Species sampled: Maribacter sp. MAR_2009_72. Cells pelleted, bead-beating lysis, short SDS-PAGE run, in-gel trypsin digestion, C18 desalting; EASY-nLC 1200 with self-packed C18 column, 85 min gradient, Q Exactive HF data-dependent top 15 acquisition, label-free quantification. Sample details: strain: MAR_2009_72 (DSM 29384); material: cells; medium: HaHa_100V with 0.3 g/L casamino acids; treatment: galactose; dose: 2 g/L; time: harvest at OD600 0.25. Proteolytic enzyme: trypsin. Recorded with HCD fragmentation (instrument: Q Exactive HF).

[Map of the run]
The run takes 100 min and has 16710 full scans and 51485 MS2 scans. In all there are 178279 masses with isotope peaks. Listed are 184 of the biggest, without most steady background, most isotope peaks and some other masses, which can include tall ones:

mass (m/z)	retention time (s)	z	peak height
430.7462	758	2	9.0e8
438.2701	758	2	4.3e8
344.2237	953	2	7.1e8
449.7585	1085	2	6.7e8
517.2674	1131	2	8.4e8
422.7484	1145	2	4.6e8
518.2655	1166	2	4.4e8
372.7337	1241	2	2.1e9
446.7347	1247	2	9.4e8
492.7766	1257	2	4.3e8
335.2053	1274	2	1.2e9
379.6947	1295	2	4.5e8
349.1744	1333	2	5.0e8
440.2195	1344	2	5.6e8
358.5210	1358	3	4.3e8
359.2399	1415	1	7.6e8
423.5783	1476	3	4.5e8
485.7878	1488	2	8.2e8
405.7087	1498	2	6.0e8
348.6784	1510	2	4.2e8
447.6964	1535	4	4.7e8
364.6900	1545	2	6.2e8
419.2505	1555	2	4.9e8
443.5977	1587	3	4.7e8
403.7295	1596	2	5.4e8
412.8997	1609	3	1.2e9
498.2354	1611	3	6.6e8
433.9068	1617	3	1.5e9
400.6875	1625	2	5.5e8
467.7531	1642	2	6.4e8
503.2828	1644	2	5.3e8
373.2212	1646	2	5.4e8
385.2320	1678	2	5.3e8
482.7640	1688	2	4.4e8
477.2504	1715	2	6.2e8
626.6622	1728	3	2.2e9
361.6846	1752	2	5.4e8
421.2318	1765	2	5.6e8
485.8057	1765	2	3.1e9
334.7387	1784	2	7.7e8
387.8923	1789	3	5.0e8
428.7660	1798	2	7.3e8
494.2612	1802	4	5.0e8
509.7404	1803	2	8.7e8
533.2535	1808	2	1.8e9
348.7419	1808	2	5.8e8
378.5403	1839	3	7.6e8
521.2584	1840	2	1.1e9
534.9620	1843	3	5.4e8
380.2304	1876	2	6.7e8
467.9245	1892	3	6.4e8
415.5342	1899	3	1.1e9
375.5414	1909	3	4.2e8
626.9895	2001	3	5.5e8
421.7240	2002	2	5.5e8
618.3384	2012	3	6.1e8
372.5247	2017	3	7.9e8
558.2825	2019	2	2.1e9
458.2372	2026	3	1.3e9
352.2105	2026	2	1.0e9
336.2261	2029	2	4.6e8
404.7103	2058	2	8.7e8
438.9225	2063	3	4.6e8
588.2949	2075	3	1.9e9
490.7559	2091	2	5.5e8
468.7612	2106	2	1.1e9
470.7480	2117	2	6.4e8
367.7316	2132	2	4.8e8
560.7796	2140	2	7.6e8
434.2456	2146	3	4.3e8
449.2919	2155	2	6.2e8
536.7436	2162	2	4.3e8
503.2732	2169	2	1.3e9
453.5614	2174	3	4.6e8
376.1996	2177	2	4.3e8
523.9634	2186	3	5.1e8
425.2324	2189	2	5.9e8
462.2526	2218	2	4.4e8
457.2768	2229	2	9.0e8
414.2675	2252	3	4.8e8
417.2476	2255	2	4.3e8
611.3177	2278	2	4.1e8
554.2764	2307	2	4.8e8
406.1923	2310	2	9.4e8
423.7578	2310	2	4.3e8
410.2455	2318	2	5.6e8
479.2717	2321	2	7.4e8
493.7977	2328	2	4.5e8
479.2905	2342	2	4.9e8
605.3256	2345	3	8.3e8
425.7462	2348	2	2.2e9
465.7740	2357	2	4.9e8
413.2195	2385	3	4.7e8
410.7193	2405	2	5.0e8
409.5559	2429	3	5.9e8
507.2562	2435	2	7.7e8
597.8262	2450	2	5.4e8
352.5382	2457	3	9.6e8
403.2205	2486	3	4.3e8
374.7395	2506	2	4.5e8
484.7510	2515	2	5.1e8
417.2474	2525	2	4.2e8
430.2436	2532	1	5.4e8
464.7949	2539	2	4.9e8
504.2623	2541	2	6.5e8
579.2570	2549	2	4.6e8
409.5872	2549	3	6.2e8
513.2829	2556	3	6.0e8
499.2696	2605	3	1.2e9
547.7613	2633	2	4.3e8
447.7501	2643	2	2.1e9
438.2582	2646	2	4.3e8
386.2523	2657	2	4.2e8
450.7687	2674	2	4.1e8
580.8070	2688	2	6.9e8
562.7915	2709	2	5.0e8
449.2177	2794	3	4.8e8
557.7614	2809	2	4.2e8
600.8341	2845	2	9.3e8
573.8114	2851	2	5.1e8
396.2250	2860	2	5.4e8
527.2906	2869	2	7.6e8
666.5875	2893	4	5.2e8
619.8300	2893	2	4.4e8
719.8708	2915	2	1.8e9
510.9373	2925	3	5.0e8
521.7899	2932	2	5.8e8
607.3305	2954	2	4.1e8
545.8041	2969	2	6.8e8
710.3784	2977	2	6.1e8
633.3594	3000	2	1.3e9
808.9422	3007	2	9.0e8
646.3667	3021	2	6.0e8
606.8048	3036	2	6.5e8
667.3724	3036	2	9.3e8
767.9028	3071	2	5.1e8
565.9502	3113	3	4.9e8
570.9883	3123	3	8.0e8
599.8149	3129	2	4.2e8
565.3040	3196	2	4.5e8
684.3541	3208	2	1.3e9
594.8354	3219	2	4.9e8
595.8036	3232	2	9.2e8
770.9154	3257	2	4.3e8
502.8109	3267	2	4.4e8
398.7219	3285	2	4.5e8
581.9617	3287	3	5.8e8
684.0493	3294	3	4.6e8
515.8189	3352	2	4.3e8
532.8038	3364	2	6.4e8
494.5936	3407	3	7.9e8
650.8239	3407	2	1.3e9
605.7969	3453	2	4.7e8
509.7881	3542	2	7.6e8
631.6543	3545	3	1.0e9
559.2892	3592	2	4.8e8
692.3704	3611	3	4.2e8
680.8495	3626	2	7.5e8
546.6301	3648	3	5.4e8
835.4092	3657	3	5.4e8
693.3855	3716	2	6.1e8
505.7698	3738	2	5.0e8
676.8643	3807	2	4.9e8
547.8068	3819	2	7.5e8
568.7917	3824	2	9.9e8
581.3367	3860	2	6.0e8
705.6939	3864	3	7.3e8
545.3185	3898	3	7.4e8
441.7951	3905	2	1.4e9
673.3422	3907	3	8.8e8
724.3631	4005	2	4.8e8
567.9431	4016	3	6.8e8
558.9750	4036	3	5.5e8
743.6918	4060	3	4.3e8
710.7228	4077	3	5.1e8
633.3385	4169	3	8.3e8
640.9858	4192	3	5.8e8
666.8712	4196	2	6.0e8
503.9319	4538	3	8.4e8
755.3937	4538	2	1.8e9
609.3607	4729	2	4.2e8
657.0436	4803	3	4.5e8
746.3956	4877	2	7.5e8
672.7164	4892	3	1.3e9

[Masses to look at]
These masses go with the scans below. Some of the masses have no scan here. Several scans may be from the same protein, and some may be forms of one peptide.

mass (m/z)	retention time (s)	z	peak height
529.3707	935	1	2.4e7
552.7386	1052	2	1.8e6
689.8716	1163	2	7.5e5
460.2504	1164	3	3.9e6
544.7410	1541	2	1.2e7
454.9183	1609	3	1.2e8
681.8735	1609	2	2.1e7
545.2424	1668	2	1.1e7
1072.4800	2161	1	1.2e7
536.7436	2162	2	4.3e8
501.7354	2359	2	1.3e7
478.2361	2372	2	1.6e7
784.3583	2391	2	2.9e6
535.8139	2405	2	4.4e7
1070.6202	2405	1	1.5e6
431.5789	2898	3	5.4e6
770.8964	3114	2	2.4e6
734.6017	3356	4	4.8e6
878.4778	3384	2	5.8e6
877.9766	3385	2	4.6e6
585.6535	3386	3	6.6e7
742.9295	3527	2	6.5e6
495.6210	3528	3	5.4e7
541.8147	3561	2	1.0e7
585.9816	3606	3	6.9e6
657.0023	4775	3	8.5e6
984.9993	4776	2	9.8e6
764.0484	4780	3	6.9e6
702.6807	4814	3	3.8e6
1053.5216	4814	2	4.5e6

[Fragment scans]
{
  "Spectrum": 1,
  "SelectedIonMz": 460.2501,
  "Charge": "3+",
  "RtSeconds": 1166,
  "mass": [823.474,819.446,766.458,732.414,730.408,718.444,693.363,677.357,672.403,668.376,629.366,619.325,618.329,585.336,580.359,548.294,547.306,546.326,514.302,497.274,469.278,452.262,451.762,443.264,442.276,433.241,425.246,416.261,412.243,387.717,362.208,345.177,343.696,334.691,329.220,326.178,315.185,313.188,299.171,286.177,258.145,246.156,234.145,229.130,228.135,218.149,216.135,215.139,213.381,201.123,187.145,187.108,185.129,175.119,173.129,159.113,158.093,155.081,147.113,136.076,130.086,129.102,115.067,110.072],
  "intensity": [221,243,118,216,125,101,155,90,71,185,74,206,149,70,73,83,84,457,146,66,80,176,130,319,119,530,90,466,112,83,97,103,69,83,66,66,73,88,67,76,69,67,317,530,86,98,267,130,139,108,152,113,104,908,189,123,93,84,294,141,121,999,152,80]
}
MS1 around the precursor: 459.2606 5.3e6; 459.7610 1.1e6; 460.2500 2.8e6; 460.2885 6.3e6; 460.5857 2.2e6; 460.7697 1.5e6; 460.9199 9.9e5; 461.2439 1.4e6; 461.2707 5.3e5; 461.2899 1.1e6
Rank 1: SKINAATM[Oxidation]IAQSK, probability 99%
Peaks accounted for:
mz,ion
147.113,y1
234.145,y2
362.208,y3
433.241,y4
546.326,y5
693.363,y6
216.135,b2
329.220,b3
443.264,b4
514.302,b5
585.336,b6
343.696,b7(2+)
129.102,y1-H2O
130.086,y1-NH3
345.177,y3-NH3
629.366,y6-CH4SO
730.408,y7-CH4SO
497.274,b5-NH3
668.376,b7-H2O
334.691,b7-H2O(2+)
299.171,int(INA)
313.188,int(IAQ)

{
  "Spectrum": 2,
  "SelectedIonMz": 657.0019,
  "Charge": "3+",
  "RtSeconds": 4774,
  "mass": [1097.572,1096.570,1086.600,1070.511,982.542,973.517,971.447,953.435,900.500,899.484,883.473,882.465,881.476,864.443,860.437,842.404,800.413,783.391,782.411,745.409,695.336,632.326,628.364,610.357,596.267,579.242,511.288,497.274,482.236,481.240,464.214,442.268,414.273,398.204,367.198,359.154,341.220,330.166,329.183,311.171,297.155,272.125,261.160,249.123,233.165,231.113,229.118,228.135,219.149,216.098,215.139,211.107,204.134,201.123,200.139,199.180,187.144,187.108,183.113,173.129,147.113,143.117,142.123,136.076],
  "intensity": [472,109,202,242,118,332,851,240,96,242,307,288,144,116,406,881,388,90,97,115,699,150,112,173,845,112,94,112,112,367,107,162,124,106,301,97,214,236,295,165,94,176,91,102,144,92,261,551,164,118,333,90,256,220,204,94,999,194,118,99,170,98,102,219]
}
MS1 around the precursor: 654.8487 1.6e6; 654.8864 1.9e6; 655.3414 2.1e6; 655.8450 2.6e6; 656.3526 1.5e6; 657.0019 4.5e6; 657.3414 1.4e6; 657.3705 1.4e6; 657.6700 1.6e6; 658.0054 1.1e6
Rank 1: ITNLSVGDVVEFVDNYGK, probability 99%
Peaks accounted for:
mz,ion
147.113,y1
204.134,y2
367.198,y3
481.240,y4
596.267,y5
695.336,y6
842.404,y7
971.447,y8
1070.511,y9
215.139,b2
329.183,b3
442.268,b4
628.364,b6
800.413,b8
899.484,b9
187.108,y2-NH3
464.214,y4-NH3
579.242,y5-NH3
953.435,y8-H2O
311.171,b3-H2O
511.288,b5-H2O
610.357,b6-H2O
782.411,b8-H2O
783.391,b8-NH3
881.476,b9-H2O
882.465,b9-NH3
187.144,a2
414.273,a4
173.129,int(LS-CO)
183.113,int(LS-H2O)
200.139,int(NL-CO)
201.123,int(LS)
211.107,int(VE-H2O)
216.098,int(TN)
228.135,int(NL)
229.118,int(VE)
272.125,int(VGD)
359.154,int(SVGD)
136.076,imm. Y
883.473,b9-NH3+i

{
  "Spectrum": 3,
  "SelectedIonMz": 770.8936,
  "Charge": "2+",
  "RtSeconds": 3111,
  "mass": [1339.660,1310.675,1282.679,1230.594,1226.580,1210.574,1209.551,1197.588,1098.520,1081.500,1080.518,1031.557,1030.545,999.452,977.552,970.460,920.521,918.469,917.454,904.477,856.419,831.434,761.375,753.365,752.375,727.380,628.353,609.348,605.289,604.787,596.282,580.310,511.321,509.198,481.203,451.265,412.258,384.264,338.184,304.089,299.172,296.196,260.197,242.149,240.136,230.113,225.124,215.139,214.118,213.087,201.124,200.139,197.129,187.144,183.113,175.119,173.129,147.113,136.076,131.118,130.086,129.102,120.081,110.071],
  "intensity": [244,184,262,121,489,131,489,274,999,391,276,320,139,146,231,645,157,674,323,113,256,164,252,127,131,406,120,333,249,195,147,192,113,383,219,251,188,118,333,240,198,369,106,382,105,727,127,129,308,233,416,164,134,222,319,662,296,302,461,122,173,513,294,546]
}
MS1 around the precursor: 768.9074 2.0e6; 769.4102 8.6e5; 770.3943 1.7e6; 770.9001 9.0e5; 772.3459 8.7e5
Rank 1: VTLQQNEFELYR picked at isotope +1, probability 99%
Peaks accounted for:
mz,ion
175.119,y1
338.184,y2
451.265,y3
580.310,y4
727.380,y5
856.419,y6
970.460,y7
1098.520,y8
1226.580,y9
1339.660,y10
201.124,b2
1080.518,y8-H2O
1081.500,y8-NH3
1209.551,y9-NH3
604.787,y9-H2O(2+)
605.289,y9-NH3(2+)
183.113,b2-H2O
296.196,b3-H2O
173.129,a2
761.375,precursor-H2O(2+)
187.144,int(TL-CO)
197.129,int(TL-H2O)
215.139,int(TL)
242.149,int(LQ)
120.081,imm. F
136.076,imm. Y

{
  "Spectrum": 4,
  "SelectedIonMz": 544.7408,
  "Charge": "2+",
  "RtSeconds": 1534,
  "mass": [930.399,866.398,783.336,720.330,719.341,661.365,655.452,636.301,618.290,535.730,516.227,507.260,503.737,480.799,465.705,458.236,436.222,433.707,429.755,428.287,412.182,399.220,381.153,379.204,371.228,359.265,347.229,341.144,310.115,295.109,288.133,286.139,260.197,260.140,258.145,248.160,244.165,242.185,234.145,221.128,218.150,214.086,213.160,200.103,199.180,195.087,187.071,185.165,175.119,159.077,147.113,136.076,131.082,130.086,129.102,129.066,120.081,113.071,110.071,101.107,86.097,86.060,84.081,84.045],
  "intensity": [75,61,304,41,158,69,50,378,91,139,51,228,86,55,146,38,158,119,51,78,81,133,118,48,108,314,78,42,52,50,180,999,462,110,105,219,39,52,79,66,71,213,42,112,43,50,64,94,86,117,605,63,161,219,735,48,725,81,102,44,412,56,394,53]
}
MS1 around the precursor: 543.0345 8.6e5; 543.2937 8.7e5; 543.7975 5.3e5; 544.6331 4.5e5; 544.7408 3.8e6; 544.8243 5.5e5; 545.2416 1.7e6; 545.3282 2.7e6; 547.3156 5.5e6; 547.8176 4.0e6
Rank 1: GTFM[Oxidation]EAGMTK, probability 99%
Peaks accounted for:
mz,ion
147.113,y1
248.160,y2
379.204,y3
436.222,y4
507.260,y5
636.301,y6
783.336,y7
930.399,y8
465.705,y8(2+)
516.227,y9(2+)
159.077,b2
129.102,y1-H2O
130.086,y1-NH3
618.290,y6-H2O
719.341,y7-CH4SO
433.707,y8-CH4SO(2+)
288.133,b3-H2O
131.082,a2
535.730,precursor-H2O(2+)
84.045,imm. E-H2O
84.081,imm. K-NH3
101.107,imm. K
120.081,imm. F

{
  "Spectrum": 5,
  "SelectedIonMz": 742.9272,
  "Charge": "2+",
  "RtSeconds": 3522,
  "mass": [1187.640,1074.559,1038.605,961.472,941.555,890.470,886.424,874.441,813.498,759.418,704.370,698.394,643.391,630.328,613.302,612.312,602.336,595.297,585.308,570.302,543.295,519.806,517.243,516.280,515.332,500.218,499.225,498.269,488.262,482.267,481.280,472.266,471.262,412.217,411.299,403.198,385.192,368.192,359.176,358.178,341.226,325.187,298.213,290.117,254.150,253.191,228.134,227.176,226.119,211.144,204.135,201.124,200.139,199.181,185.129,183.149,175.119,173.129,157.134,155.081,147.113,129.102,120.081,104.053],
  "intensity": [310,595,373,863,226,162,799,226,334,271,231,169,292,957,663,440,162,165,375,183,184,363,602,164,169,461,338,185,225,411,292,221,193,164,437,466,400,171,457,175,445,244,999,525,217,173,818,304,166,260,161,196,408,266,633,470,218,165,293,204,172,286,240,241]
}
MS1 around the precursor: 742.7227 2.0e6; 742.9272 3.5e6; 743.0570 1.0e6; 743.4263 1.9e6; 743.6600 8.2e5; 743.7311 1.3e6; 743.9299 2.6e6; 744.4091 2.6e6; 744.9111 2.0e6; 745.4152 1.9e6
Rank 1: ALILLSDGTIFHGK, probability 99%
Peaks accounted for:
mz,ion
147.113,y1
204.135,y2
488.262,y4
759.418,y7
874.441,y8
961.472,y9
1074.559,y10
1187.640,y11
185.129,b2
298.213,b3
411.299,b4
129.102,y1-H2O
157.134,a2
120.081,imm. F

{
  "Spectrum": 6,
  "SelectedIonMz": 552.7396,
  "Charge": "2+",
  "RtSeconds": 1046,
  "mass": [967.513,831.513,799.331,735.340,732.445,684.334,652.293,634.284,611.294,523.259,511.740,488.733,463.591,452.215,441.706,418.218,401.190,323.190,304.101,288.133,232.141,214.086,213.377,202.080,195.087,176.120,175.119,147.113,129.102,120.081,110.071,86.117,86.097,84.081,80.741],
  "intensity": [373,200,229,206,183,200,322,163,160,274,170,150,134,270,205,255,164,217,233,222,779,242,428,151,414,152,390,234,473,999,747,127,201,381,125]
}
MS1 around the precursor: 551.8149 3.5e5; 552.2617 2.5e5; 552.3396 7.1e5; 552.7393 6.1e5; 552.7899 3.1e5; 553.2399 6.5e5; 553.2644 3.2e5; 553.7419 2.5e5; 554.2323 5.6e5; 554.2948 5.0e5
Compared with scan 4, the neutral mass is about 16.00 Da heavier. Recurring here: scan 4's y1. Shifted by that mass: scan 4's y4 to 452.215, y5 to 523.259, y6 to 652.293, y7 to 799.331.
Rank 1: GTFM[Oxidation]EAGM[Oxidation]TK, probability 99%
Peaks accounted for:
mz,ion
147.113,y1
452.215,y4
523.259,y5
652.293,y6
799.331,y7
129.102,y1-H2O
634.284,y6-H2O
288.133,b3-H2O
84.081,imm. K-NH3
120.081,imm. F

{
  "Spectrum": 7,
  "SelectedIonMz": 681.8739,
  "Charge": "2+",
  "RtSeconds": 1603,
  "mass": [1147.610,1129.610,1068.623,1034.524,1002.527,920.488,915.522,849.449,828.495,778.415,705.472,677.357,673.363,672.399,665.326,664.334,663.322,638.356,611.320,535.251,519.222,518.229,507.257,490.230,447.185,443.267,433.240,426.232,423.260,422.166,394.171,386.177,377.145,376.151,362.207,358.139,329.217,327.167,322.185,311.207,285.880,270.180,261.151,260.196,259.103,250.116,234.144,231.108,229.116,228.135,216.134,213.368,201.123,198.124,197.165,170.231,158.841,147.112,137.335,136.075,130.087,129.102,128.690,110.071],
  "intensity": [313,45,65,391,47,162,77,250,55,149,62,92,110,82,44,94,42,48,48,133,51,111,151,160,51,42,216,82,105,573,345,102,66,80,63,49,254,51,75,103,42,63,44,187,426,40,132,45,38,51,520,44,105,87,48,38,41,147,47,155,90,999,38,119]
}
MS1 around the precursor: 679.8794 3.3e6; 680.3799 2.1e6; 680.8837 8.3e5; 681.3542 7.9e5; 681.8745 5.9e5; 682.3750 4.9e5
Relative to scan 1, this peptide measures about 16.00 Da lighter. Shared peaks include that scan's b2, b3, b4, y1, y2, y3 and y4. Shifted by that mass: that scan's y6 to 677.357.
Rank 1: SKINAATMIAQSK, probability 99%
Peaks accounted for:
mz,ion
147.112,y1
234.144,y2
362.207,y3
433.240,y4
677.357,y6
778.415,y7
849.449,y8
920.488,y9
1034.524,y10
1147.610,y11
638.356,y12(2+)
216.134,b2
329.217,b3
443.267,b4
1129.610,b11
129.102,y1-H2O
130.087,y1-NH3
198.124,b2-H2O
311.207,b3-H2O
426.232,b4-NH3
673.363,precursor-NH3(2+)

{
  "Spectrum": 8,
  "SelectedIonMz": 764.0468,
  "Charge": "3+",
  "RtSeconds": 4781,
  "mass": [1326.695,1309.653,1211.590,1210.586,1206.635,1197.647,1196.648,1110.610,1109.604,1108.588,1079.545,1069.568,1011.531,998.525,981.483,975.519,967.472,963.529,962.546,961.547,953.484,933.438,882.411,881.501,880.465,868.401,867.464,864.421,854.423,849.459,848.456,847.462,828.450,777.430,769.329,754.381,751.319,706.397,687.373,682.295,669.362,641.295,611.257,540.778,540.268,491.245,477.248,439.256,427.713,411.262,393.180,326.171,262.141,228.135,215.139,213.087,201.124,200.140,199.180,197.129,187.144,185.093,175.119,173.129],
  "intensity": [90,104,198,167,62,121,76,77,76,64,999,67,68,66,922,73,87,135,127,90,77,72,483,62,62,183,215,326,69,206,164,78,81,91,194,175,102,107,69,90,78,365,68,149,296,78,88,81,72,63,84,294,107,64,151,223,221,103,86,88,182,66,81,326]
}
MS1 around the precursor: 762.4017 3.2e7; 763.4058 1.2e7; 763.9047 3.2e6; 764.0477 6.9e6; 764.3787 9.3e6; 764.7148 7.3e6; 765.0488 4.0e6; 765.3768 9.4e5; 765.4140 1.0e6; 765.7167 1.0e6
Rank 1: IGGDHMASLVVMPDLITFMDK, probability 99%
From: Voltage-gated potassium channel (SAMN05192540_0202, A0A1H4J9Z0, Maribacter dokdonensis)
Peaks accounted for:
mz,ion
262.141,y2
393.180,y3
641.295,y5
754.381,y6
867.464,y7
1079.545,y9
1210.586,y10
1309.653,y11
228.135,b3
611.257,b6
682.295,b7
769.329,b8
882.411,b9
981.483,b10
491.245,b10(2+)
540.778,b11(2+)
1211.590,b12
849.459,y7-H2O
751.319,b8-H2O
200.140,a3
854.423,a9
953.484,a10
173.129,int(SL-CO)
185.093,int(PD-CO)
187.144,int(IT-CO)
197.129,int(IT-H2O)
201.124,int(SL)
213.087,int(PD)
215.139,int(IT)
326.171,int(PDL)
439.256,int(PDLI)
687.373,int(PDLITF)

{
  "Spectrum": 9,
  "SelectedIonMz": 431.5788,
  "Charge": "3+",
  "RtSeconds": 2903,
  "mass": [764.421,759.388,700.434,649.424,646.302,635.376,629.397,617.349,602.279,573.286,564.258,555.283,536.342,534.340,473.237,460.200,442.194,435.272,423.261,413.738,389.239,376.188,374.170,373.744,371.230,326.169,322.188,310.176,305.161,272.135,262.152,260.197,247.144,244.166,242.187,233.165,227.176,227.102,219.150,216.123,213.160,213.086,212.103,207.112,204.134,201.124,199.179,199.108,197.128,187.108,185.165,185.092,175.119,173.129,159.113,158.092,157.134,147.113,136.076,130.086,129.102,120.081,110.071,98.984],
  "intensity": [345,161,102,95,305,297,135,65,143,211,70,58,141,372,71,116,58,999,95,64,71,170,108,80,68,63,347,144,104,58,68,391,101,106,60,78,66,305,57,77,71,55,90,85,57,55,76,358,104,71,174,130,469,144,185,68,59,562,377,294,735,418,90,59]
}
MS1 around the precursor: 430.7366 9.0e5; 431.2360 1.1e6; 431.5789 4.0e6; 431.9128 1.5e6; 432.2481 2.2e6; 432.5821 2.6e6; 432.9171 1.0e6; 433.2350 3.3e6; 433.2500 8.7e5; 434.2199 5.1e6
Rank 1: SVKDTDLVIFR, probability 99%
Peaks accounted for:
mz,ion
175.119,y1
322.188,y2
435.272,y3
534.340,y4
187.108,b2
646.302,b6
759.388,b7
158.092,y1-NH3
305.161,y2-NH3
159.113,a2
460.200,int(KDTD)
120.081,imm. F

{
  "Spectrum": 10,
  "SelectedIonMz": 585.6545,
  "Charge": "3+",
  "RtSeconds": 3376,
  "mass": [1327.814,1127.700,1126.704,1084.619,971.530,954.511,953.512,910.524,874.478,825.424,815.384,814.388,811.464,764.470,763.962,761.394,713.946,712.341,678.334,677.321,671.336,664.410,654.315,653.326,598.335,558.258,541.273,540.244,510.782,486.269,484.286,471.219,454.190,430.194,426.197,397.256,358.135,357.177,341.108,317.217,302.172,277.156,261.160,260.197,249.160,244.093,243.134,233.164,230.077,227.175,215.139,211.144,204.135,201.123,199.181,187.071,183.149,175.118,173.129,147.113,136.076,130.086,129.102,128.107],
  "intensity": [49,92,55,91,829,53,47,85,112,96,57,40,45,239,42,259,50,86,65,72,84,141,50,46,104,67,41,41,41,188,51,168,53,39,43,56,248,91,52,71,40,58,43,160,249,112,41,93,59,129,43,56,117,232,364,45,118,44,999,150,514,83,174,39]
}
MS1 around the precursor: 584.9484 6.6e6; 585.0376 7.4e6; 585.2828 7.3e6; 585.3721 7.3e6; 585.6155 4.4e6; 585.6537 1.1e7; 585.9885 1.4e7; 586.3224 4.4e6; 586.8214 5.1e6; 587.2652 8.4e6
Rank 1: SLNDQLLPLYNSHLK, probability 99%
Peaks accounted for:
mz,ion
147.113,y1
260.197,y2
397.256,y3
484.286,y4
598.335,y5
761.394,y6
874.478,y7
971.530,y8
486.269,y8(2+)
1084.619,y9
201.123,b2
430.194,b4
558.258,b5
671.336,b6
129.102,y1-H2O
130.086,y1-NH3
953.512,y8-H2O
954.511,y8-NH3
540.244,b5-H2O
653.326,b6-H2O
654.315,b6-NH3
173.129,a2
183.149,int(LP-CO)
199.181,int(LL-CO)
211.144,int(LP)
227.175,int(LL)
230.077,int(ND)
244.093,int(DQ)
249.160,int(LY-CO)
277.156,int(LY)
357.177,int(DQL)
358.135,int(NDQ)
471.219,int(LNDQ)
712.341,int(PLYNSH)
136.076,imm. Y

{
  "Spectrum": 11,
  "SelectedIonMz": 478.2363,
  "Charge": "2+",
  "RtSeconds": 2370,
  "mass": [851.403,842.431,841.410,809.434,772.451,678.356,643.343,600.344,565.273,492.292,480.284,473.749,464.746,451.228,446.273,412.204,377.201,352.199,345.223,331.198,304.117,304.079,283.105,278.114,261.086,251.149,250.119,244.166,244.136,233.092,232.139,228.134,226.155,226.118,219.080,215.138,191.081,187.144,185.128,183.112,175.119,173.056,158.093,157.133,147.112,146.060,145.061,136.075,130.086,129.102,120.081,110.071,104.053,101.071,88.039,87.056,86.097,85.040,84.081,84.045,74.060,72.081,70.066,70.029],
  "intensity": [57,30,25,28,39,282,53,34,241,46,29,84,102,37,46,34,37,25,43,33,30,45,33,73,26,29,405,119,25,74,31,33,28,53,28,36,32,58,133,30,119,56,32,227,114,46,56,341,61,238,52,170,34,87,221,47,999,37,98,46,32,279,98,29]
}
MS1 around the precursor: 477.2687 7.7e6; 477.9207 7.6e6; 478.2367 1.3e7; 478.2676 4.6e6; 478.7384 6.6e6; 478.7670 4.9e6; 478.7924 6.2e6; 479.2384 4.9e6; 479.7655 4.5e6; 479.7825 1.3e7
Rank 1: NYINFER, probability 98%
Peaks accounted for:
mz,ion
175.119,y1
451.228,y3
565.273,y4
678.356,y5
841.410,y6
278.114,b2
158.093,y1-NH3
412.204,y6-H2O(2+)
261.086,b2-NH3
87.056,a1
250.119,a2
228.134,int(IN)
84.045,imm. E-H2O
86.097,imm. L/I
120.081,imm. F
136.075,imm. Y

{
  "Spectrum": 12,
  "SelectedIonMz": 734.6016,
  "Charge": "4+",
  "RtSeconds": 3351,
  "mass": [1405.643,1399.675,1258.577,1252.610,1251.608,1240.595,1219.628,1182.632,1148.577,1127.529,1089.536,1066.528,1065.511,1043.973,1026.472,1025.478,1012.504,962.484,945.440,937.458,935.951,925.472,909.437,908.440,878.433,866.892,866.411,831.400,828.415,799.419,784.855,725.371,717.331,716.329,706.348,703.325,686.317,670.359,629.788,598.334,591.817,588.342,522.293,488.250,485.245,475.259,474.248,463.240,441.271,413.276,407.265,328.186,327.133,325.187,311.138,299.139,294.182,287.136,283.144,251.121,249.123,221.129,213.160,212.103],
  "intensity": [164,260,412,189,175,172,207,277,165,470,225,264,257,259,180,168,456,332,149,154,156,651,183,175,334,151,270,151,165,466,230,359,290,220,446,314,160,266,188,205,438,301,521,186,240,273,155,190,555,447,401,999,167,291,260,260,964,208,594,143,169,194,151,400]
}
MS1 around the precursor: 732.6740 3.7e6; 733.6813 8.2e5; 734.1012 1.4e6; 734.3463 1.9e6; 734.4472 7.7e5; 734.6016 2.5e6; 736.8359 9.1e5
Rank 1: VKNNTYSAPNLYYFMDSPTELSNHK picked at isotope +2, probability 98%
Peaks accounted for:
mz,ion
485.245,y4
598.334,y5
828.415,y7
925.472,y8
463.240,y8(2+)
1012.504,y9
1127.529,y10
1258.577,y11
629.788,y11(2+)
1405.643,y12
703.325,y12(2+)
784.855,y13(2+)
945.440,y24(3+)
878.433,b8
488.250,b9(2+)
1089.536,b10
908.440,y8-NH3
325.187,b3-NH3
909.437,y8-NH3+i

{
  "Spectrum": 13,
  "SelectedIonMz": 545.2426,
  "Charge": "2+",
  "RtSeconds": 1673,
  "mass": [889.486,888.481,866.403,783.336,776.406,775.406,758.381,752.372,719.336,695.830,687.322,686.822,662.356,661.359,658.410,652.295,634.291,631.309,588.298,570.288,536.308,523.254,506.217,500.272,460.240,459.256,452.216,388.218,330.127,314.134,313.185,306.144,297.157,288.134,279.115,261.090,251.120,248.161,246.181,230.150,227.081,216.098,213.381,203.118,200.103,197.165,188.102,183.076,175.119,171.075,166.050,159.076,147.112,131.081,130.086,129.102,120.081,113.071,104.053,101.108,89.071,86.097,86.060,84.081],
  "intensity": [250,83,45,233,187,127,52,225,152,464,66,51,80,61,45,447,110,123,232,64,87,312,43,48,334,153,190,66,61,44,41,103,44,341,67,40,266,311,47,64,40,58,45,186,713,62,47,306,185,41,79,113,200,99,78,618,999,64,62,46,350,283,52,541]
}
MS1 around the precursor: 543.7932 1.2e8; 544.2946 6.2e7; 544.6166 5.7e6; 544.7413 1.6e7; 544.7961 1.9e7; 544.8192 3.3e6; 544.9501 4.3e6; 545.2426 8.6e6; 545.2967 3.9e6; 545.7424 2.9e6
Rank 1: GTFMEAGM[Oxidation]TK picked at isotope +1, probability 99%
Peaks accounted for:
mz,ion
147.112,y1
248.161,y2
452.216,y4
523.254,y5
652.295,y6
783.336,y7
159.076,b2
306.144,b3
129.102,y1-H2O
130.086,y1-NH3
230.150,y2-H2O
388.218,y4-CH4SO
459.256,y5-CH4SO
588.298,y6-CH4SO
634.291,y6-H2O
719.336,y7-CH4SO
866.403,y8-CH4SO
288.134,b3-H2O
131.081,a2
84.081,imm. K-NH3
101.108,imm. K
104.053,imm. M
120.081,imm. F

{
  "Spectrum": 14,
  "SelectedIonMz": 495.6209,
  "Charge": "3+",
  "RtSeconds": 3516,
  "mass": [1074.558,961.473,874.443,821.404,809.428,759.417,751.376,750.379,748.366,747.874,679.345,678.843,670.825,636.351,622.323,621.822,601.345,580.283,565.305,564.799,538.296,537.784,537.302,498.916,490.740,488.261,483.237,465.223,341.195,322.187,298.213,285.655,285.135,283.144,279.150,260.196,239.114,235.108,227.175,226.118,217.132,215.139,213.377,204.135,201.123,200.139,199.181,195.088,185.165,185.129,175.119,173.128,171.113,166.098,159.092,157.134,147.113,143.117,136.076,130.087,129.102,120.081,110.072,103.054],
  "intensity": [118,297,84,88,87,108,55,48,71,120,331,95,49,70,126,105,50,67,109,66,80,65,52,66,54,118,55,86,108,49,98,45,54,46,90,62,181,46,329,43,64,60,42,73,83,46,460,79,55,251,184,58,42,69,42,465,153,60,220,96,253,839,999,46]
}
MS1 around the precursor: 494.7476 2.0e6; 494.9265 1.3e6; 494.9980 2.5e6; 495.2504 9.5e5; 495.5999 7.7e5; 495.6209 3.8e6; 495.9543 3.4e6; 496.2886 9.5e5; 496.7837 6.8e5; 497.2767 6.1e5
The same neutral mass as scan 5, in a different charge state and at about the same time. The peaks in common include that scan's b3, y1, y2, y4, y7, y8, y9 and y10.
Rank 1: ALILLSDGTIFHGK, probability 99%
Peaks accounted for:
mz,ion
147.113,y1
204.135,y2
341.195,y3
488.261,y4
601.345,y5
759.417,y7
874.443,y8
961.473,y9
1074.558,y10
537.784,y10(2+)
185.129,b2
298.213,b3
129.102,y1-H2O
130.087,y1-NH3
157.134,a2
173.128,int(LS-CO)
195.088,int(HG)
199.181,int(LI-CO)
201.123,int(LS)
215.139,int(TI)
227.175,int(LI)
285.135,int(FH)
110.072,imm. H
120.081,imm. F

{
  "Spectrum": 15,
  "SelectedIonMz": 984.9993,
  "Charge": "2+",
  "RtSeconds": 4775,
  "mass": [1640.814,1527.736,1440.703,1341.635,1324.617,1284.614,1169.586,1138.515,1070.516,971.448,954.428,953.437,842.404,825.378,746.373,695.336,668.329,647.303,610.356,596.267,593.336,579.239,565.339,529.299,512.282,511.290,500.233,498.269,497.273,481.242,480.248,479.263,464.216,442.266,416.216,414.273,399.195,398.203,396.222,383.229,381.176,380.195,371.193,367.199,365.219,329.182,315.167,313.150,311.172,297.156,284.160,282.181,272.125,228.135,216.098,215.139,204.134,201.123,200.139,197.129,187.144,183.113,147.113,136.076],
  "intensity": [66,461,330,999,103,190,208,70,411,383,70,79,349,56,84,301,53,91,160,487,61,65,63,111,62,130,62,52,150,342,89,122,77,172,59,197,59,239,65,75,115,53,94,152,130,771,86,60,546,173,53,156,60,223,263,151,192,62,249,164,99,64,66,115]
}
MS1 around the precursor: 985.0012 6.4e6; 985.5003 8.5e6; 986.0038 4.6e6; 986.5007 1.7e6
Same neutral mass as scan 2, at another charge and at about the same time. Shared peaks include scan 2's y2, y3, y4, y5, y6, y7, y8 and y9.
Rank 1: ITNLSVGDVVEFVDNYGK, probability 99%
Peaks accounted for:
mz,ion
147.113,y1
204.134,y2
367.199,y3
481.242,y4
596.267,y5
695.336,y6
842.404,y7
971.448,y8
1070.516,y9
1169.586,y10
1284.614,y11
1341.635,y12
1440.703,y13
1527.736,y14
1640.814,y15
215.139,b2
329.182,b3
442.266,b4
529.299,b5
464.216,y4-NH3
579.239,y5-NH3
825.378,y7-NH3
953.437,y8-H2O
954.428,y8-NH3
1324.617,y12-NH3
197.129,b2-H2O
311.172,b3-H2O
511.290,b5-H2O
610.356,b6-H2O
187.144,a2
414.273,a4
183.113,int(LS-H2O)
200.139,int(NL-CO)
201.123,int(LS)
216.098,int(TN)
228.135,int(NL)
272.125,int(VGD)
297.156,int(NLS-H2O)
315.167,int(NLS)
371.193,int(VGDV)
416.216,int(TNLS)
136.076,imm. Y

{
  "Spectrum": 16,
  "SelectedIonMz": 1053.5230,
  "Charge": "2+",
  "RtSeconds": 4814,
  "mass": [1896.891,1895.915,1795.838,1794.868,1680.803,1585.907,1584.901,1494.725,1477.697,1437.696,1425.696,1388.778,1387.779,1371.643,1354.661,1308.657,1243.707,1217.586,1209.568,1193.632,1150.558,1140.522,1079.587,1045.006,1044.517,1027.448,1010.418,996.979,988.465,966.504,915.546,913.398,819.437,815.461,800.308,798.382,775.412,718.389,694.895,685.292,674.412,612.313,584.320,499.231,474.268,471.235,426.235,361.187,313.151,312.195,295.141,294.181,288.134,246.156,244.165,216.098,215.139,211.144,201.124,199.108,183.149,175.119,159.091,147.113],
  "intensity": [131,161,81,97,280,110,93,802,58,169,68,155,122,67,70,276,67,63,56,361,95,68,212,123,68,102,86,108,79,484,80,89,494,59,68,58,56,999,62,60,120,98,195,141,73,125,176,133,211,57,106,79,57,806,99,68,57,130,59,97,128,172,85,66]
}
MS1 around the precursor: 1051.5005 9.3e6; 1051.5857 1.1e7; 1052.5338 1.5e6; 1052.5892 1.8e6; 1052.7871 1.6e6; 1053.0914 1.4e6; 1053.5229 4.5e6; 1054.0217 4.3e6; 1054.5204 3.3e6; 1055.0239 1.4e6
Rank 1: IPTNWGEDNLFTPFLDAR, probability 99%
Peaks accounted for:
mz,ion
175.119,y1
246.156,y2
361.187,y3
474.268,y4
718.389,y6
819.437,y7
966.504,y8
1079.587,y9
1193.632,y10
1308.657,y11
1437.696,y12
1494.725,y13
1680.803,y14
996.979,y17(2+)
211.144,b2
312.195,b3
426.235,b4
612.313,b5
798.382,b7
913.398,b8
1027.448,b9
1140.522,b10
1477.697,y13-NH3
988.465,y17-NH3(2+)
294.181,b3-H2O
1010.418,b9-NH3
183.149,a2
584.320,a5
1044.517,precursor-H2O(2+)
1045.006,precursor-NH3(2+)
199.108,int(PT)
216.098,int(TN)
295.141,int(PTN-H2O)
313.151,int(PTN)
499.231,int(PTNW)
685.292,int(PTNWGE)
159.091,imm. W

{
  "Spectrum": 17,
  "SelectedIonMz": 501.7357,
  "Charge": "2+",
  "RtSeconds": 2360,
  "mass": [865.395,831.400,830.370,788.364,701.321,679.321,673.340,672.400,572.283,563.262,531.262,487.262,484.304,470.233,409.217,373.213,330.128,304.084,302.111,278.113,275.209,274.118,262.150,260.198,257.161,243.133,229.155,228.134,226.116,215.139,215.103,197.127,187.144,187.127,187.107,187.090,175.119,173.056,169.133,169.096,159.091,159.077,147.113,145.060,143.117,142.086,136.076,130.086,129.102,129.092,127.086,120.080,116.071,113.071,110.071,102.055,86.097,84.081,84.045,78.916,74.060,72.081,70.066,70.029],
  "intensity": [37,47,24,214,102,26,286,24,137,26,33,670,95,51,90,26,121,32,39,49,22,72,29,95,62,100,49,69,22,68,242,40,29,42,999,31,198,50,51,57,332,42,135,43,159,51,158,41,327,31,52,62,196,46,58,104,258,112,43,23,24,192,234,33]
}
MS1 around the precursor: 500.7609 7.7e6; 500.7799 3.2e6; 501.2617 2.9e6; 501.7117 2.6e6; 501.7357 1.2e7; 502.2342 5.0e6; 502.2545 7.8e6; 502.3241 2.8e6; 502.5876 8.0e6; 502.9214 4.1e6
Rank 1: DVDWPQSR, probability 99%
Peaks accounted for:
mz,ion
175.119,y1
262.150,y2
487.262,y4
673.340,y5
788.364,y6
215.103,b2
330.128,b3
470.233,y4-NH3
187.107,a2
226.116,int(PQ)
274.118,int(DW-CO)
302.111,int(DW)
70.066,imm. P
72.081,imm. V
84.045,imm. Q-NH3
159.091,imm. W

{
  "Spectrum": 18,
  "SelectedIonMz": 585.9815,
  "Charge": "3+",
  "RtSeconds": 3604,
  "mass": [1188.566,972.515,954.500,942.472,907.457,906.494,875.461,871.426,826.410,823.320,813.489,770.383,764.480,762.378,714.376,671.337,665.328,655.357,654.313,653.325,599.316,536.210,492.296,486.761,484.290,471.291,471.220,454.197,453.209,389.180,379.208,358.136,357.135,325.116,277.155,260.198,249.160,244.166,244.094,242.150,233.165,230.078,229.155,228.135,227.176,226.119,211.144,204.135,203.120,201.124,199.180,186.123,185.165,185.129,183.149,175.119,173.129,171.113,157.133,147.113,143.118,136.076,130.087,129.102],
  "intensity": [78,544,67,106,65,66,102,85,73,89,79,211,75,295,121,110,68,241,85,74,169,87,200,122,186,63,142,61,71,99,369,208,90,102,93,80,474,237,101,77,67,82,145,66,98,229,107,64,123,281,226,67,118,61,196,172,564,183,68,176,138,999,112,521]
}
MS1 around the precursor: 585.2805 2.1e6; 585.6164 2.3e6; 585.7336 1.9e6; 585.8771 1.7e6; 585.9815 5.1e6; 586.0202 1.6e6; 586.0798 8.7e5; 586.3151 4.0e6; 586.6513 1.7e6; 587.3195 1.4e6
Relative to scan 10, the neutral mass is about 0.98 Da heavier. Shared peaks include that scan's b2, b6, y1, y2 and y4. Shifted by that mass, divided by the ion's charge: that scan's y5 to 599.316, y6 to 762.378, y7 to 875.461, y8 to 972.515, y8(2+) to 486.761.
Rank 1: SLNDQLLPLYN[Deamidated]SHLK, probability 99%
Peaks accounted for:
mz,ion
147.113,y1
260.198,y2
484.290,y4
599.316,y5
762.378,y6
875.461,y7
972.515,y8
486.761,y8(2+)
201.124,b2
671.337,b6
129.102,y1-H2O
130.087,y1-NH3
954.500,y8-H2O
655.357,y11-NH3(2+)
653.325,b6-H2O
654.313,b6-NH3
173.129,a2
358.136,int(NDQ)
453.209,int(N[Deamidated]SHL)
471.220,int(LNDQ)
136.076,imm. Y

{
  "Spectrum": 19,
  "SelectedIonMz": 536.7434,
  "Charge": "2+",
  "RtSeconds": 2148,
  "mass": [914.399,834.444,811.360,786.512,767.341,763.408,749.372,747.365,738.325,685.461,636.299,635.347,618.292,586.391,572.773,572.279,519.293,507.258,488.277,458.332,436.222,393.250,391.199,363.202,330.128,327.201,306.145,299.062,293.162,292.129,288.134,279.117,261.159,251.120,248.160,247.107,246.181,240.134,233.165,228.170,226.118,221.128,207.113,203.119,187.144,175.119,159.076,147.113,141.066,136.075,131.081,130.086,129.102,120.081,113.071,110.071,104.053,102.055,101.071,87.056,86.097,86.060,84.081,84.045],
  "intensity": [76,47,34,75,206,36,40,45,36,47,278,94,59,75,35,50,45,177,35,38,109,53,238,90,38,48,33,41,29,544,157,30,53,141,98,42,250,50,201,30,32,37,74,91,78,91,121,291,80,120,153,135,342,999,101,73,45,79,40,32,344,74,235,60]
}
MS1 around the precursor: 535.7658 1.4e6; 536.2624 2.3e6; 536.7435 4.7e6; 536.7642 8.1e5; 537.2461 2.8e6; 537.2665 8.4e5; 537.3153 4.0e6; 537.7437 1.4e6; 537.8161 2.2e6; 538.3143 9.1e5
Relative to scan 4, this peptide measures about 15.99 Da lighter. Recurring here: that scan's b2, y1, y2, y4, y5 and y6. Shifted by that mass: that scan's y7 to 767.341.
Rank 1: GTFMEAGMTK, probability 99%
Peaks accounted for:
mz,ion
147.113,y1
248.160,y2
436.222,y4
507.258,y5
636.299,y6
767.341,y7
159.076,b2
306.145,b3
129.102,y1-H2O
130.086,y1-NH3
618.292,y6-H2O
141.066,b2-H2O
288.134,b3-H2O
131.081,a2
251.120,int(FM-CO)
279.117,int(FM)
84.045,imm. E-H2O
84.081,imm. K-NH3
102.055,imm. E
104.053,imm. M
120.081,imm. F

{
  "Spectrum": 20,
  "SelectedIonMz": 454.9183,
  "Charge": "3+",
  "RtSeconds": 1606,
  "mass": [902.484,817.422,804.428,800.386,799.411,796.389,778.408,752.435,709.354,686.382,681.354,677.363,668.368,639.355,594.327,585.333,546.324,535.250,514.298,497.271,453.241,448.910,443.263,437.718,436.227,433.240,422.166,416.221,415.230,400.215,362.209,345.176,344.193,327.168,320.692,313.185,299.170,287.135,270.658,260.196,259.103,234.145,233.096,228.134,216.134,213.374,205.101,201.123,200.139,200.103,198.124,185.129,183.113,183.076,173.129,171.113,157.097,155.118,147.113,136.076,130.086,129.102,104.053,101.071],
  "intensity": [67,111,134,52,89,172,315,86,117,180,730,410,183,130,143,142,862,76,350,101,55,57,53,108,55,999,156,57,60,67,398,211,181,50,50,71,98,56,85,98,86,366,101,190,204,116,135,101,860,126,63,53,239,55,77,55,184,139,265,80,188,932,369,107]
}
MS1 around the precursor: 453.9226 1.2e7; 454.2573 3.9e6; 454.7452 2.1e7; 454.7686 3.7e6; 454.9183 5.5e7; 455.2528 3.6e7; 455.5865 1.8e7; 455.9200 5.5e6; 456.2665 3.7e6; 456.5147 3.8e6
The same neutral mass as scan 7, at another charge and at about the same time. The peaks in common include that scan's b2, b4, y1, y2, y4, y6 and y7.
Rank 1: SKINAATMIAQSK, probability 99%
Peaks accounted for:
mz,ion
147.113,y1
234.145,y2
433.240,y4
546.324,y5
677.363,y6
778.408,y7
216.134,b2
443.263,b4
514.298,b5
585.333,b6
686.382,b7
817.422,b8
129.102,y1-H2O
130.086,y1-NH3
344.193,y3-H2O
345.176,y3-NH3
415.230,y4-H2O
902.484,y9-H2O
198.124,b2-H2O
497.271,b5-NH3
668.368,b7-H2O
799.411,b8-H2O
448.910,precursor-H2O(3+)
185.129,int(IA)
200.103,int(AQ)
200.139,int(IN-CO)
205.101,int(TM-CO)
228.134,int(IN)
233.096,int(TM)
287.135,int(AQS)
299.170,int(INA)
313.185,int(IAQ)
101.071,imm. Q
104.053,imm. M

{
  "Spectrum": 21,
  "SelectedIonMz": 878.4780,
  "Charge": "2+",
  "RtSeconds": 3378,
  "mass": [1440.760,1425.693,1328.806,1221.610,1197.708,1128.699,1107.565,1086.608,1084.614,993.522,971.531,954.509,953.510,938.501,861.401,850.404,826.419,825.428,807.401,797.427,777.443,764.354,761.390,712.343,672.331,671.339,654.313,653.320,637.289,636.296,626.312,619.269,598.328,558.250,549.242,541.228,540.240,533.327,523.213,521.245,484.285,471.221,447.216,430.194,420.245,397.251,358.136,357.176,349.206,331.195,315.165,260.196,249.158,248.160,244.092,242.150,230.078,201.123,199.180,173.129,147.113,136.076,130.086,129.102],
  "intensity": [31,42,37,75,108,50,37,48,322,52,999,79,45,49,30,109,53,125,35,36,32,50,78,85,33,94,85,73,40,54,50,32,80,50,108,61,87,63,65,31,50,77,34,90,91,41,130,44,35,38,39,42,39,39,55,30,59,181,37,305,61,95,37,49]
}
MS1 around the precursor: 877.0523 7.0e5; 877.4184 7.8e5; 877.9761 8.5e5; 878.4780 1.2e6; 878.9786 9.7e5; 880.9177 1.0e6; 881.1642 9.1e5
Rank 1: SLNDQLLPLYNSHLK picked at isotope +1, probability 99%
Peaks accounted for:
mz,ion
147.113,y1
260.196,y2
397.251,y3
484.285,y4
598.328,y5
761.390,y6
971.531,y8
1084.614,y9
1197.708,y10
1440.760,y12
201.123,b2
315.165,b3
430.194,b4
558.250,b5
671.339,b6
129.102,y1-H2O
130.086,y1-NH3
953.510,y8-H2O
954.509,y8-NH3
540.240,b5-H2O
541.228,b5-NH3
653.320,b6-H2O
654.313,b6-NH3
173.129,a2
230.078,int(ND)
242.150,int(QL)
244.092,int(DQ)
357.176,int(DQL)
358.136,int(NDQ)
471.221,int(LNDQ)
712.343,int(PLYNSH)
136.076,imm. Y

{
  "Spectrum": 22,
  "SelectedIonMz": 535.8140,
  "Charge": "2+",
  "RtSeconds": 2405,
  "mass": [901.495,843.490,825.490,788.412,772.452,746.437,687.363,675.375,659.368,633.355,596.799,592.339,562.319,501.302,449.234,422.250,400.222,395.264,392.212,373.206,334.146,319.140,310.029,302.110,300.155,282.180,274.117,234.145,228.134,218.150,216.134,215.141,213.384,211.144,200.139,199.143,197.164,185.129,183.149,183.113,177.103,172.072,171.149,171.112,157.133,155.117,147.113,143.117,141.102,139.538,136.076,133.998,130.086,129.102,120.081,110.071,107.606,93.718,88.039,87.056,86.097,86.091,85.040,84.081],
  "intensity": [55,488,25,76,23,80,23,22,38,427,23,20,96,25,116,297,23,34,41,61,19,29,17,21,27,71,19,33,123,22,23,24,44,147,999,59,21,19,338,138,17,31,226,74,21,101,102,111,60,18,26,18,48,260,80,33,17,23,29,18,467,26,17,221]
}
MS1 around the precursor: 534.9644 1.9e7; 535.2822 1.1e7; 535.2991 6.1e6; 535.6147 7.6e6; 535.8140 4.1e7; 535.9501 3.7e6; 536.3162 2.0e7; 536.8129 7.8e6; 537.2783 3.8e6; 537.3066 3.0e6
Rank 1: NIPIALGSASK, probability 99%
From: Beta-phosphoglucomutase (SAMN05192540_0719, A0A1H4K2V3, Maribacter dokdonensis)
Peaks accounted for:
mz,ion
147.113,y1
234.145,y2
392.212,y4
449.234,y5
562.319,y6
633.355,y7
746.437,y8
843.490,y9
422.250,y9(2+)
228.134,b2
129.102,y1-H2O
130.086,y1-NH3
216.134,y2-H2O
825.490,y9-H2O
87.056,a1
200.139,a2
143.117,int(LG-CO)
157.133,int(IA-CO)
171.112,int(LG)
183.149,int(IP-CO)
185.129,int(IA)
211.144,int(IP)
282.180,int(PIA)
395.264,int(IPIA)
84.081,imm. K-NH3
86.097,imm. L/I
Probable second peptide in the scan: VVNGFDAITADKPEK, charge 3, m/z 535.28; its peaks: b2 199.143, y3 373.206, y4 501.302, y6 687.363, y7 788.412, y8 901.495

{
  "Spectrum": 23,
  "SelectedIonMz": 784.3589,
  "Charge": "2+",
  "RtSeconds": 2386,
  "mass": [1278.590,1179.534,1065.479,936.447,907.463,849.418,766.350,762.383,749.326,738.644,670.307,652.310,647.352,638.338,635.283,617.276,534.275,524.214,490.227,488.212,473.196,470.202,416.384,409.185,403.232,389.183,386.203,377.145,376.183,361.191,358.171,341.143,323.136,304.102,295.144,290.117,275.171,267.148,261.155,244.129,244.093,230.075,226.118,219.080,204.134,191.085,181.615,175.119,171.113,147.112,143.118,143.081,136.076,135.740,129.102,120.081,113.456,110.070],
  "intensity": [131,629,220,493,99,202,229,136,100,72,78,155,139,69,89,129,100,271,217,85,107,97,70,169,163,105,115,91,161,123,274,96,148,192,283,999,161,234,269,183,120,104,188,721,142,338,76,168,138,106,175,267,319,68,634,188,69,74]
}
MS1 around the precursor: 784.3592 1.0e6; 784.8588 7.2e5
Rank 1: SMAVNESSDLMQAGK, probability 99%
Peaks accounted for:
mz,ion
147.112,y1
204.134,y2
275.171,y3
403.232,y4
534.275,y5
647.352,y6
762.383,y7
849.418,y8
936.447,y9
1065.479,y10
1179.534,y11
1278.590,y12
219.080,b2
290.117,b3
389.183,b4
129.102,y1-H2O
386.203,y4-NH3
191.085,a2
361.191,a4
143.118,int(AV-CO)
171.113,int(AV)
244.093,int(NE)

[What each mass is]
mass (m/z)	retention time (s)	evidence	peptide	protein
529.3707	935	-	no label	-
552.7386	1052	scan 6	GTFM[Oxidation]EAGM[Oxidation]TK	-
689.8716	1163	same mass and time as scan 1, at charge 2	SKINAATM[Oxidation]IAQSK	-
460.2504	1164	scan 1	SKINAATM[Oxidation]IAQSK	-
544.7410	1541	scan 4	GTFM[Oxidation]EAGMTK	-
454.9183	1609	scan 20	SKINAATMIAQSK	-
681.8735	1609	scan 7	SKINAATMIAQSK	-
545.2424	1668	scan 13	GTFMEAGM[Oxidation]TK picked at isotope +1	-
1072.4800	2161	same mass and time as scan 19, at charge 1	GTFMEAGMTK	-
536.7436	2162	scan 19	GTFMEAGMTK	-
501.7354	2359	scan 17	DVDWPQSR	-
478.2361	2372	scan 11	NYINFER	-
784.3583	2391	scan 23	SMAVNESSDLMQAGK	-
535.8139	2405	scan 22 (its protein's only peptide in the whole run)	NIPIALGSASK	Beta-phosphoglucomutase (A0A1H4K2V3) (rests on one peptide)
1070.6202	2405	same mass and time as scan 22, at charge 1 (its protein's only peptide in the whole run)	NIPIALGSASK	Beta-phosphoglucomutase (A0A1H4K2V3) (rests on one peptide)
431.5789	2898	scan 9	SVKDTDLVIFR	-
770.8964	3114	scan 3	VTLQQNEFELYR picked at isotope +1	-
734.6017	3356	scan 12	VKNNTYSAPNLYYFMDSPTELSNHK picked at isotope +2	-
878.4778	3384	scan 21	SLNDQLLPLYNSHLK picked at isotope +1	-
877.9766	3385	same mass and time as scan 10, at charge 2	SLNDQLLPLYNSHLK	-
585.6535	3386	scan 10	SLNDQLLPLYNSHLK	-
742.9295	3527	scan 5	ALILLSDGTIFHGK	-
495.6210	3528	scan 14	ALILLSDGTIFHGK	-
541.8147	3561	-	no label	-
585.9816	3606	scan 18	SLNDQLLPLYN[Deamidated]SHLK	-
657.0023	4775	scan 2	ITNLSVGDVVEFVDNYGK	-
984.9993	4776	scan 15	ITNLSVGDVVEFVDNYGK	-
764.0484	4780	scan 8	IGGDHMASLVVMPDLITFMDK	Voltage-gated potassium channel (A0A1H4J9Z0)
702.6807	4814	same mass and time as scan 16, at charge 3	IPTNWGEDNLFTPFLDAR	-
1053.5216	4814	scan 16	IPTNWGEDNLFTPFLDAR	-